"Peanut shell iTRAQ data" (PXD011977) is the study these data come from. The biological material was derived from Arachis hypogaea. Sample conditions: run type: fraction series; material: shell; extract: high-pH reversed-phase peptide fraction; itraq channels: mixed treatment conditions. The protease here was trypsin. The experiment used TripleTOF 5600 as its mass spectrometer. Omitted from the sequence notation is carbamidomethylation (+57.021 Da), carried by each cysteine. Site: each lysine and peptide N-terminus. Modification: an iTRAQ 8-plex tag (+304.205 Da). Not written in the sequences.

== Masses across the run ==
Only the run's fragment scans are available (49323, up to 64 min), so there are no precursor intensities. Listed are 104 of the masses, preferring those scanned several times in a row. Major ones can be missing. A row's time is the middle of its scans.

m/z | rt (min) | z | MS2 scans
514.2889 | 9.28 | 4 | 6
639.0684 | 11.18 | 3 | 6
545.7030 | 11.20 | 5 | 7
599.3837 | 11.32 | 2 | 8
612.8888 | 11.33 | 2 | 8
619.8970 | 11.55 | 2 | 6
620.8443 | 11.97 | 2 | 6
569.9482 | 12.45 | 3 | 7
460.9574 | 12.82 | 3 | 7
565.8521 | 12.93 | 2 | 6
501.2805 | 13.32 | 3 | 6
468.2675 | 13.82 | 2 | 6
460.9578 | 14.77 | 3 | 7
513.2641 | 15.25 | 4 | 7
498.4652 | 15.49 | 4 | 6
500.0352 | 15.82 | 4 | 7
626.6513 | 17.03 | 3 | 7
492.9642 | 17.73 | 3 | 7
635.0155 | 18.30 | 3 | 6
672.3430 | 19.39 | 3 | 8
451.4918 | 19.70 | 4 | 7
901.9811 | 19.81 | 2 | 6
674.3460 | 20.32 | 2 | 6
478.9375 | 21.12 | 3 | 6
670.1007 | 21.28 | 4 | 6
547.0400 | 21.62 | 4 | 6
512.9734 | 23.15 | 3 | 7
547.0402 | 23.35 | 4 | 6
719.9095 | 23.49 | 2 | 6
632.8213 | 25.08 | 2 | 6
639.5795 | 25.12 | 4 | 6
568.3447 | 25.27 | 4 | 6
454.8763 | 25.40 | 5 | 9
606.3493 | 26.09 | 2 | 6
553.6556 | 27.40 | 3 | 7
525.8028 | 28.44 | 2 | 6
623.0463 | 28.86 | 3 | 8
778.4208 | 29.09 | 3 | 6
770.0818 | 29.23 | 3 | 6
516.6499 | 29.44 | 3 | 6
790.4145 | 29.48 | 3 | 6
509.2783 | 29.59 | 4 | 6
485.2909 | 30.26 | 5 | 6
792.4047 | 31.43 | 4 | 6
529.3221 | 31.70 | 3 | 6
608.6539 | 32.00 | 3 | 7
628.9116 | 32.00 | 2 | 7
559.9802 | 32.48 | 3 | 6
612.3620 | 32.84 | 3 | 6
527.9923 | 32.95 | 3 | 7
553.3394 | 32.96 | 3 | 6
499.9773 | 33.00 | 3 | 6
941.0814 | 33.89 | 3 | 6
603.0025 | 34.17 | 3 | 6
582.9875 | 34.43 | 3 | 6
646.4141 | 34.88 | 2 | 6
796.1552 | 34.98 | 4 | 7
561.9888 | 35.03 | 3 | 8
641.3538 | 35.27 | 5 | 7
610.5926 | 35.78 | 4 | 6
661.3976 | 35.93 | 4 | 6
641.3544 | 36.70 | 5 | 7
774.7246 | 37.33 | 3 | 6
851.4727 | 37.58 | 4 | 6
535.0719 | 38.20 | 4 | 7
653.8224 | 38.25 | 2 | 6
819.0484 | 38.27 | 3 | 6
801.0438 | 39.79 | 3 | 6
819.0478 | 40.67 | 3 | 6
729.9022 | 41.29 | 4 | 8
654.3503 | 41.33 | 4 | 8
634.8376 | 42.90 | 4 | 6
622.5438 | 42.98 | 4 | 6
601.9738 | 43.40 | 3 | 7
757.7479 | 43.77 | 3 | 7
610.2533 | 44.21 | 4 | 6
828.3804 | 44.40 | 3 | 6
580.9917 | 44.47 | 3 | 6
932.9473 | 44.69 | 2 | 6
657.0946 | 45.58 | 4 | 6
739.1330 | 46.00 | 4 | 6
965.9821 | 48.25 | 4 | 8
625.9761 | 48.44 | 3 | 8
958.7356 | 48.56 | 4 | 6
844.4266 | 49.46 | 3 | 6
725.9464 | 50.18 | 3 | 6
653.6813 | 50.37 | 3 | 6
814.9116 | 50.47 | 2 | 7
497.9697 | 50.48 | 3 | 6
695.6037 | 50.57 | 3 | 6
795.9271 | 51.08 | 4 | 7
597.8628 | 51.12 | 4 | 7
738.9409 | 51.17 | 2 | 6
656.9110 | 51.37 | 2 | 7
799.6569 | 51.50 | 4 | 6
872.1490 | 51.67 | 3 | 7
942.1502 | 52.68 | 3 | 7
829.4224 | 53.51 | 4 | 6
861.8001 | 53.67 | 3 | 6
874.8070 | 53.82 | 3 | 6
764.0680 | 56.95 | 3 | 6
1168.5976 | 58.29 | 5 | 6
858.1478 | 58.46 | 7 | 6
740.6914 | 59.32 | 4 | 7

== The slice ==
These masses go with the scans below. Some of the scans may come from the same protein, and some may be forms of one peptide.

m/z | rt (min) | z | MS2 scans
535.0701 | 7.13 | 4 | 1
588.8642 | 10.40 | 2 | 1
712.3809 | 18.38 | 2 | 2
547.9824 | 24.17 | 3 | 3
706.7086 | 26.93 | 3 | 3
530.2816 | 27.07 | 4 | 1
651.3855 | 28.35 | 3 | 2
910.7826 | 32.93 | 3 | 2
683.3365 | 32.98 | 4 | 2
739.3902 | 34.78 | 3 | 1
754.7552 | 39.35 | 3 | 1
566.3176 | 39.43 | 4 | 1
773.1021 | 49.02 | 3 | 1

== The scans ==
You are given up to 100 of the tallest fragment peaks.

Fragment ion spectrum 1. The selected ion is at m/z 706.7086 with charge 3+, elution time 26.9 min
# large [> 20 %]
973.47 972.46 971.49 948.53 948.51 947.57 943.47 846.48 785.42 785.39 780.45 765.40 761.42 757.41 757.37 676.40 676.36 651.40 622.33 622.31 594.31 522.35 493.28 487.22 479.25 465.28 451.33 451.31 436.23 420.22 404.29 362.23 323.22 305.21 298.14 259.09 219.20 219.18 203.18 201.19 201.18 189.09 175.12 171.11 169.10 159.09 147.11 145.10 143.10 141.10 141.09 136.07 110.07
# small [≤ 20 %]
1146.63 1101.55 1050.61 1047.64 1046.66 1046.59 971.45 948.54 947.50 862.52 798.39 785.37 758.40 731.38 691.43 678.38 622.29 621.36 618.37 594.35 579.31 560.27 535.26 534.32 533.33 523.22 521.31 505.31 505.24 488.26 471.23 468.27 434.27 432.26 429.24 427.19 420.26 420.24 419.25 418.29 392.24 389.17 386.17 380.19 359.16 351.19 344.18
Best hit: GMEYWPTPAEEAK as its M+1 isotope - near certain, 99%
Source protein: Enoyl reductase (ER) domain-containing protein (Ahy_B10g103403, A0A444X3N3)
Ions assigned: 136.07 is imm. Y, 159.09 is imm. W, 298.14 is internal PAE, 305.21 is tag ion, 362.23 is b(1), 451.31 is y(1), 465.28 is a(2), 493.28 is b(2), 522.35 is y(2), 594.31 is a(3), 622.31 is b(3), 651.40 is y(3), 780.45 is y(4), 785.39 is b(4), 943.47 is a(5), 948.53 is y(6), 971.45 is b(5), 972.46 is b(5) iso1, 1146.63 is y(8)

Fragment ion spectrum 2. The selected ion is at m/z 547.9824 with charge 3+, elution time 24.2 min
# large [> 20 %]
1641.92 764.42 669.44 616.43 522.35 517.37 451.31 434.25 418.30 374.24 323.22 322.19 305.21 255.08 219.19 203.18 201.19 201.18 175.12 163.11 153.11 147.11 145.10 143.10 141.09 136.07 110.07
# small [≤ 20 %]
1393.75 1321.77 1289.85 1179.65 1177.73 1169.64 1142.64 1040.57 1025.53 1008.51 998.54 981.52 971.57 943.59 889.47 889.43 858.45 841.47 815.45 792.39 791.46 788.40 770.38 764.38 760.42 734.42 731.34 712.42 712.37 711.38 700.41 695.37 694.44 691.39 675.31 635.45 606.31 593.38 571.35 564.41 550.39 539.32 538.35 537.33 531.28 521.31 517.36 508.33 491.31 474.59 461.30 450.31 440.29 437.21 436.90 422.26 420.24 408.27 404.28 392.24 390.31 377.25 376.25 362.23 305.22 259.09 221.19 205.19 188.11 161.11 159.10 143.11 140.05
Best hit: IVVHTLTHDFR - near certain, 99%
Source protein: Enoyl reductase (ER) domain-containing protein (Ahy_B10g103403, A0A444X3N3)
Ions assigned: 110.07 is imm. H, 175.12 is y(1), 305.21 is tag ion, 322.19 is y(2), 377.25 is b(4)++, 390.31 is a(1), 418.30 is b(1), 437.21 is y(3), 517.36 is b(2), 616.43 is b(3), 675.31 is y(5), 734.42 is b(10)++, 770.38 is y(6)-H2O, 788.40 is y(6), 889.43 is y(7), 1008.51 is y(8)-H2O, 1641.92 is precursor

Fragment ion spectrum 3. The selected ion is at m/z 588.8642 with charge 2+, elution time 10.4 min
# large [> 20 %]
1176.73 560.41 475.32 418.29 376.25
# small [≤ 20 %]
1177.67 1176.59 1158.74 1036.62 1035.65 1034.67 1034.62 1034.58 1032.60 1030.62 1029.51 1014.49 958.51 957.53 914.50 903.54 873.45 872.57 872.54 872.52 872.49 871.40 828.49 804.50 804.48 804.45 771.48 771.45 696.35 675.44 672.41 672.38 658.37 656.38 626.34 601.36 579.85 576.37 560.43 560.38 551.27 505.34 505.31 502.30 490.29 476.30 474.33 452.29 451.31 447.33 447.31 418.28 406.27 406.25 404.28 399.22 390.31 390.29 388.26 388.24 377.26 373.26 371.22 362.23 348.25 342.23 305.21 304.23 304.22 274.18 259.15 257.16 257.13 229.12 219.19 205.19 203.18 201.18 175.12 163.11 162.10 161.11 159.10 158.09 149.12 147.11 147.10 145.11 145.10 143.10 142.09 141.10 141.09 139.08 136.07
Best hit: TVAVEVVR - very likely, 90%
Source protein: Small ribosomal subunit protein uS17c (Ahy_A06g027060, A0A445CMH6)
Ions assigned: 158.09 is y(1)-NH3, 175.12 is y(1), 257.16 is y(2)-NH3, 274.18 is y(2), 373.26 is y(3), 502.30 is y(4), 576.37 is b(3), 579.85 is precursor-H2O++, 601.36 is y(5), 672.41 is y(6), 675.44 is b(4), 771.48 is y(7), 804.48 is b(5), 903.54 is b(6), 1176.73 is precursor

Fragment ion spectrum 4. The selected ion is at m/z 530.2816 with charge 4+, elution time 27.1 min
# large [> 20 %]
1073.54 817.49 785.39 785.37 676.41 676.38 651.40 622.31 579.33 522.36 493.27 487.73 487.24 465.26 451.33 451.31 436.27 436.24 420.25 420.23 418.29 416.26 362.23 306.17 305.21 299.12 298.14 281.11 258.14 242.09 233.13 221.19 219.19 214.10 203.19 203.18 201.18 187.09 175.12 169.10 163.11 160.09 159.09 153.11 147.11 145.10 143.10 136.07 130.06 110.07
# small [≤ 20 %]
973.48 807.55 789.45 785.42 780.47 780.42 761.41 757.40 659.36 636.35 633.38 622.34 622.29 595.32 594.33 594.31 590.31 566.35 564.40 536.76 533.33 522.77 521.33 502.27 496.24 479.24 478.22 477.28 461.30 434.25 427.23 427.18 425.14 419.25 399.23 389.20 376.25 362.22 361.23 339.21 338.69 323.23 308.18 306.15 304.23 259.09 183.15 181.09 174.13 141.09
Best hit: GMEYWPTPAEEAK as its M+1 isotope - likely, 75% / other - long shot, 25%
Source protein: Enoyl reductase (ER) domain-containing protein (Ahy_B10g103403, A0A444X3N3), if the peptide is right
Ions assigned: 136.07 is imm. Y, 159.09 is imm. W, 362.23 is b(1), 451.31 is y(1), 493.27 is b(2), 522.36 is y(2), 594.31 is a(3), 622.31 is b(3), 633.38 is y(3)-H2O, 651.40 is y(3), 780.42 is y(4), 785.37 is b(4)

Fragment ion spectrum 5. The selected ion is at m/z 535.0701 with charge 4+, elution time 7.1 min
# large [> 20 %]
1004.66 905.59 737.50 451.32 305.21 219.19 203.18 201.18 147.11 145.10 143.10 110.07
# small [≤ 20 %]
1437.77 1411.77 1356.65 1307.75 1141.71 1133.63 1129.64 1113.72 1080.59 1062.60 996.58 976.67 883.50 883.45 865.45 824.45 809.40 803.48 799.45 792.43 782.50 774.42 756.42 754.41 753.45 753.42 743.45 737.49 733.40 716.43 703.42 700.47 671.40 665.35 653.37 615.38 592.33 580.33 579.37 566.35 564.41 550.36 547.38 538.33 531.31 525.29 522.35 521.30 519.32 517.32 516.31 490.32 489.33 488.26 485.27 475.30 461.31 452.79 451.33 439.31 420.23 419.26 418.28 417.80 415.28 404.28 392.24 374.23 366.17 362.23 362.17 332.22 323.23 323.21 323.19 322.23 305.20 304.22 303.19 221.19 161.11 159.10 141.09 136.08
Best hit: KPAVHLETSDK - near certain, 99%
Source protein: Tr-type G domain-containing protein (Ahy_B03g061659, A0A444ZRF7)
Ions assigned: 110.07 is imm. H, 451.32 is y(1), 566.35 is y(2), 653.37 is y(3), 737.50 is b(1), 754.41 is y(4), 865.45 is y(5)-H2O, 883.45 is y(5), 905.59 is b(3), 1004.66 is b(4), 1113.72 is a(5), 1133.63 is y(7), 1141.71 is b(5)

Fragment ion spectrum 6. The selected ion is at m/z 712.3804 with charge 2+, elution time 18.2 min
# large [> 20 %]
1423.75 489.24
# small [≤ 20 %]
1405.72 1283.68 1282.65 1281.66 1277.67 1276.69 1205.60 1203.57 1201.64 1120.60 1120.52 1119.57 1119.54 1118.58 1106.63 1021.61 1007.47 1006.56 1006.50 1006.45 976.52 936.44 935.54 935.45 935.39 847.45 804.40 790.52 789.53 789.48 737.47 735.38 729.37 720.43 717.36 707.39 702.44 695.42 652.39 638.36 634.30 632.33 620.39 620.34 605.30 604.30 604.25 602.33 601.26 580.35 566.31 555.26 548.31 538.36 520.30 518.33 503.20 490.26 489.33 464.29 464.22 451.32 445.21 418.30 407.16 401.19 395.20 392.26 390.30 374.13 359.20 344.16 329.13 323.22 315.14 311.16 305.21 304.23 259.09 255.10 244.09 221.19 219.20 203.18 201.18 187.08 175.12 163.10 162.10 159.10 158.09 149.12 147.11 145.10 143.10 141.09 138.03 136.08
Best hit: IAMSIDAQDR - near certain, 99%
Source protein: T-complex protein 1 subunit gamma (Ahy_A05g023824, A0A445D4M0)
Ions assigned: 158.09 is y(1)-NH3, 175.12 is y(1), 390.30 is a(1), 418.30 is b(1), 489.24 is y(4), 489.33 is b(2), 717.36 is y(6), 804.40 is y(7), 1006.45 is y(9), 1006.56 is b(7), 1423.75 is precursor

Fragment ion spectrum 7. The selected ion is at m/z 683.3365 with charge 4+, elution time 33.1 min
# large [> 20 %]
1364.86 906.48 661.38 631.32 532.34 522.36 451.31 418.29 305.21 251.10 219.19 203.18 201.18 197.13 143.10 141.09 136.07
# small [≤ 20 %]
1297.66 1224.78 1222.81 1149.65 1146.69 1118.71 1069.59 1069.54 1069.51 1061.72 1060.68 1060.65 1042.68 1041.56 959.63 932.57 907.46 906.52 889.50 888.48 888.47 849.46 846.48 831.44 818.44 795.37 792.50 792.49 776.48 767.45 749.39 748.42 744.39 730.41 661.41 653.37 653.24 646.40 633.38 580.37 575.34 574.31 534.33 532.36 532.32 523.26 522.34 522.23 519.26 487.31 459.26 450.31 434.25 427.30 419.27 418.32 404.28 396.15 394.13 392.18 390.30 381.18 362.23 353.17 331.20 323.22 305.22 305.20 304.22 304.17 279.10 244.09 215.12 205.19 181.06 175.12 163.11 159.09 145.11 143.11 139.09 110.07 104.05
Best hit: LNESTGYIDYDQMENMAK - near certain, 99%
Source protein: Serine hydroxymethyltransferase (Ahy_A03g011220, A0A445DQ57)
Ions assigned: 104.05 is imm. M, 136.07 is imm. Y, 390.30 is a(1), 394.13 is internal DYD, 418.29 is b(1), 451.31 is y(1), 522.36 is y(2), 532.34 is b(2), 633.38 is a(3), 661.38 is b(3), 730.41 is b(4)-H2O, 748.42 is b(4), 767.45 is y(4), 831.44 is b(5)-H2O, 849.46 is b(5), 888.47 is b(6)-H2O, 906.48 is b(6), 1069.54 is b(7), 1297.66 is b(9)

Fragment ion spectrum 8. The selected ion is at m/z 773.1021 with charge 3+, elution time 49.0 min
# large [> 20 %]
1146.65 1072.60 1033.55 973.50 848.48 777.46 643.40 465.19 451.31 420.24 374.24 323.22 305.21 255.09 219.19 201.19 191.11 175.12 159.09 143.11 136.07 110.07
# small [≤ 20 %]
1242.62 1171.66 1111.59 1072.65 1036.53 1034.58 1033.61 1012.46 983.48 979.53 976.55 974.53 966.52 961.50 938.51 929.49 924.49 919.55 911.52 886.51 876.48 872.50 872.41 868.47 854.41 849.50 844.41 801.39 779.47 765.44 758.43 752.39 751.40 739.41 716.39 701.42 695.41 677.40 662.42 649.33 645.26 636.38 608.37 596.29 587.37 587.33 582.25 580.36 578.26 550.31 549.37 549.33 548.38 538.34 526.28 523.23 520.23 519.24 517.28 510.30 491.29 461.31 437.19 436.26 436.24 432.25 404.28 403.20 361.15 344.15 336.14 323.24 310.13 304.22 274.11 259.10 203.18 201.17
Best hit: MLLDAAGGIVVTNDGNAILR - very likely, 90%
Source protein: T-complex protein 1 subunit gamma (Ahy_A05g023824, A0A445D4M0)
Ions assigned: 175.12 is y(1), 305.21 is tag ion, 436.24 is b(1), 549.33 is b(2), 662.42 is b(3), 848.48 is b(5), 876.48 is y(18)-NH3++, 973.50 is y(9), 976.55 is b(7), 1033.55 is b(8), 1146.65 is b(9), 1171.66 is y(11)

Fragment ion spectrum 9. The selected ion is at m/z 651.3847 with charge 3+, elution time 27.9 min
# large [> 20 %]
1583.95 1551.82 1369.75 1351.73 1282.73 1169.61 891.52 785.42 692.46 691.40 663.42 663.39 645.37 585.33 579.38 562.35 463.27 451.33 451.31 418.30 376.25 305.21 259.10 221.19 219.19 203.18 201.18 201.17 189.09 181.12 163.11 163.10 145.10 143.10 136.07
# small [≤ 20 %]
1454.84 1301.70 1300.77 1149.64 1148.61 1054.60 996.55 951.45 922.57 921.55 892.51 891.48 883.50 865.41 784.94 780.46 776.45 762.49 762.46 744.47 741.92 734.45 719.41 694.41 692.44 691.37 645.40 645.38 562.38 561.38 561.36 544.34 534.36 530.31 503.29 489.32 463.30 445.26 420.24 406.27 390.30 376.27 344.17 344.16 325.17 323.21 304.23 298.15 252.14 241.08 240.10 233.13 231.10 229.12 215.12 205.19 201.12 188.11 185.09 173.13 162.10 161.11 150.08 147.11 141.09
Best hit: no peptide assigned

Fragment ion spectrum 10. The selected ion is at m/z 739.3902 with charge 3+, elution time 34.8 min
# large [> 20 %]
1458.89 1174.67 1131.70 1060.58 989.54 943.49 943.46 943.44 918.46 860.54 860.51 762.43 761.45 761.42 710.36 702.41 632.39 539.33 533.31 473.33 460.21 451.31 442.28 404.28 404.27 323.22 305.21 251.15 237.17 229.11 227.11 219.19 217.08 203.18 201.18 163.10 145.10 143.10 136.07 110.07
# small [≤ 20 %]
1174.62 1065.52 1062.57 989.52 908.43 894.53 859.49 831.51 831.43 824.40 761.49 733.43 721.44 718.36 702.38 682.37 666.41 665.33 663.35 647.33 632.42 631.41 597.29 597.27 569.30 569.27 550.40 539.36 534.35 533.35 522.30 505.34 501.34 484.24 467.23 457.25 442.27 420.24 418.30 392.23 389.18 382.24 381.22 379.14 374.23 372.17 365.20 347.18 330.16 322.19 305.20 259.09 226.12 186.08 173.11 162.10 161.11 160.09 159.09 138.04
Best hit: VEVEVEANVPQYAHLNT - near certain, 99%
Source protein: RCC1-like domain-containing protein (Ahy_B03g063750, A0A444ZXX3)
Ions assigned: 110.07 is imm. H, 136.07 is imm. Y, 217.08 is y(2)-NH3, 305.21 is tag ion, 404.28 is b(1), 467.23 is y(4)-NH3, 484.24 is y(4), 533.31 is b(2), 632.39 is b(3), 718.36 is y(6), 860.51 is b(5), 943.46 is y(8), 989.54 is b(6), 1060.58 is b(7), 1174.62 is b(8)

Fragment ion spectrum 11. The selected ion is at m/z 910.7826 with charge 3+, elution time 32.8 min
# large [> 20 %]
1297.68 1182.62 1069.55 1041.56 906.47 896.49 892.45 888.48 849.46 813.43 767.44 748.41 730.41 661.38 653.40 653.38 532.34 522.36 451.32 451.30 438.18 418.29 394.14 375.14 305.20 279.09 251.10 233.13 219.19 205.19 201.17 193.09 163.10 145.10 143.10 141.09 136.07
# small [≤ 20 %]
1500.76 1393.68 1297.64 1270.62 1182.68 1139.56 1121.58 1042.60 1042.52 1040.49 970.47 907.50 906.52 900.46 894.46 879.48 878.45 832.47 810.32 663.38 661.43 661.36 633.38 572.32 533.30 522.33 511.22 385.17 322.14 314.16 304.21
Same neutral mass as scan 7, at another charge and at about the same time. Shared peaks include that scan's b(4), b(5), b(6), b(7), b(9), y(1), y(2) and y(4).
Best hit: LNESTGYIDYDQMENMAK - near certain, 99%
Source protein: Serine hydroxymethyltransferase (Ahy_A03g011220, A0A445DQ57)
Ions assigned: 322.14 is internal TGY, 375.14 is internal DQM, 418.29 is b(1), 451.32 is y(1), 522.36 is y(2), 532.34 is b(2), 633.38 is a(3), 653.40 is y(3), 661.38 is b(3), 730.41 is b(4)-H2O, 748.41 is b(4), 767.44 is y(4), 849.46 is b(5), 888.48 is b(6)-H2O, 896.49 is y(5), 906.47 is b(6), 1041.56 is a(7), 1069.55 is b(7), 1182.62 is b(8), 1270.62 is y(8), 1297.68 is b(9)

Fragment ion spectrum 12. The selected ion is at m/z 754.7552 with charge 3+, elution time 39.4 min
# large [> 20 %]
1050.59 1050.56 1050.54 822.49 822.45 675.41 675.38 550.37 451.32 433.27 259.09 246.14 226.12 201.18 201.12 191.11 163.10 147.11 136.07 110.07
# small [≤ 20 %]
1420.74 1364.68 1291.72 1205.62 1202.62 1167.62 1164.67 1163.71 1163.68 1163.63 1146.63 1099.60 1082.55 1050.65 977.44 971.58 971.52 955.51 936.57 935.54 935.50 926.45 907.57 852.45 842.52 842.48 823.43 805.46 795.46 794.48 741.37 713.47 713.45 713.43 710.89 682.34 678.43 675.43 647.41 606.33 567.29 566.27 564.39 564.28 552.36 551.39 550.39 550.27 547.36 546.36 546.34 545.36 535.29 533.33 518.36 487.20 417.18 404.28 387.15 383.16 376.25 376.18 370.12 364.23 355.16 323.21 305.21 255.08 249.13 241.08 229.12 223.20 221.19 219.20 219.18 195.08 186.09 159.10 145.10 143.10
Best hit: QLEFIDIQEEYVK - near certain, 99%
Source protein: 26S proteasome regulatory subunit 6B homolog (Ahy_A01g003134, A0A445ESM3)
Ions assigned: 136.07 is imm. Y, 433.27 is b(1), 451.32 is y(1), 518.36 is a(2), 546.36 is b(2), 550.39 is y(2), 647.41 is a(3), 675.41 is b(3), 713.45 is y(3), 842.48 is y(4), 935.54 is b(5), 971.52 is y(5), 1050.59 is b(6), 1082.55 is y(6)-NH3, 1099.60 is y(6), 1146.63 is b(7)-NH3, 1163.68 is b(7), 1291.72 is b(8), 1420.74 is b(9)

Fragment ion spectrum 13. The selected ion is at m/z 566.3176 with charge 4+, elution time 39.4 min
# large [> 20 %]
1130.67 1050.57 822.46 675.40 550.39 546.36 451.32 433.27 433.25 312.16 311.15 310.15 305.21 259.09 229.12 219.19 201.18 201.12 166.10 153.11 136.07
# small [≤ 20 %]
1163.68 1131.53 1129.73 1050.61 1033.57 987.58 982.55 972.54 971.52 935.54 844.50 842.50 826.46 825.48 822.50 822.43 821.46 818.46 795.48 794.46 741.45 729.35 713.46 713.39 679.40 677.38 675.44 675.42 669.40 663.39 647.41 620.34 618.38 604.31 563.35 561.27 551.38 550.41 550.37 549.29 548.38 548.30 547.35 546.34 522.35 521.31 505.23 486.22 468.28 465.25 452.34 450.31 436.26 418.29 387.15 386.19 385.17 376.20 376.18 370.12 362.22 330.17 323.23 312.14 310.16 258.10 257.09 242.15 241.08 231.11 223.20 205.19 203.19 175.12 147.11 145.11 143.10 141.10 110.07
The same neutral mass as scan 12, in a different charge state and at about the same time. Shared peaks include scan 12's b(3), b(5), b(6), b(7), y(1), y(2), y(3) and y(5).
Best hit: QLEFIDIQEEYVK - near certain, 99%
Source protein: 26S proteasome regulatory subunit 6B homolog (Ahy_A01g003134, A0A445ESM3)
Ions assigned: 136.07 is imm. Y, 305.21 is tag ion, 387.15 is internal QEE, 433.27 is b(1), 451.32 is y(1), 486.22 is internal DIQE, 505.23 is internal EFID, 546.36 is b(2), 550.39 is y(2), 647.41 is a(3), 675.40 is b(3), 713.46 is y(3), 822.46 is b(4), 825.48 is y(4)-NH3, 842.50 is y(4), 935.54 is b(5), 971.52 is y(5), 1033.57 is b(6)-NH3, 1050.57 is b(6), 1163.68 is b(7)

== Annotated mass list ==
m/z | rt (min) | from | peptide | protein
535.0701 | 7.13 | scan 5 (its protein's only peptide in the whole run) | KPAVHLETSDK | Tr-type G domain-containing protein (A0A444ZRF7) (rests on one peptide)
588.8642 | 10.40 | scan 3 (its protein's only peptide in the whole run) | TVAVEVVR | Small ribosomal subunit protein uS17c (A0A445CMH6) (rests on one peptide)
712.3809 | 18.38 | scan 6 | IAMSIDAQDR | T-complex protein 1 subunit gamma (A0A445D4M0)
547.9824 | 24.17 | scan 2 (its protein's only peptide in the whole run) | IVVHTLTHDFR | Enoyl reductase (ER) domain-containing protein (A0A444X3N3) (rests on one peptide)
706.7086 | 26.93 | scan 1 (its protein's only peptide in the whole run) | GMEYWPTPAEEAK as its M+1 isotope | Enoyl reductase (ER) domain-containing protein (A0A444X3N3) (rests on one peptide)
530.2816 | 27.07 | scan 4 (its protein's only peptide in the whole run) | GMEYWPTPAEEAK as its M+1 isotope (uncertain) | Enoyl reductase (ER) domain-containing protein (A0A444X3N3), if the peptide is right (rests on one peptide)
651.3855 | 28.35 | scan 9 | unlabelled | -
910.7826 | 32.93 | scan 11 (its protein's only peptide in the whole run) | LNESTGYIDYDQMENMAK | Serine hydroxymethyltransferase (A0A445DQ57) (rests on one peptide)
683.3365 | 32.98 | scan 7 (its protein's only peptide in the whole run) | LNESTGYIDYDQMENMAK | Serine hydroxymethyltransferase (A0A445DQ57) (rests on one peptide)
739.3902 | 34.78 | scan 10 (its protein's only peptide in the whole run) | VEVEVEANVPQYAHLNT | RCC1-like domain-containing protein (A0A444ZXX3) (rests on one peptide)
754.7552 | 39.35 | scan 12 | QLEFIDIQEEYVK | 26S proteasome regulatory subunit 6B homolog (A0A445ESM3)
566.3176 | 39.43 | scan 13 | QLEFIDIQEEYVK | 26S proteasome regulatory subunit 6B homolog (A0A445ESM3)
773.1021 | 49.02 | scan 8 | MLLDAAGGIVVTNDGNAILR | T-complex protein 1 subunit gamma (A0A445D4M0)

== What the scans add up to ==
- Scans 1 and 2: 2 peptides of Enoyl reductase (ER) domain-containing protein (Ahy_B10g103403, A0A444X3N3). These scans cover residues 285-297 and 325-335 of its 668 residues. Scan 4 may belong here too.
- Scans 6 and 8: 2 peptides of T-complex protein 1 subunit gamma (Ahy_A05g023824, A0A445D4M0). These scans cover residues 47-66 and 138-147 of its 557 residues.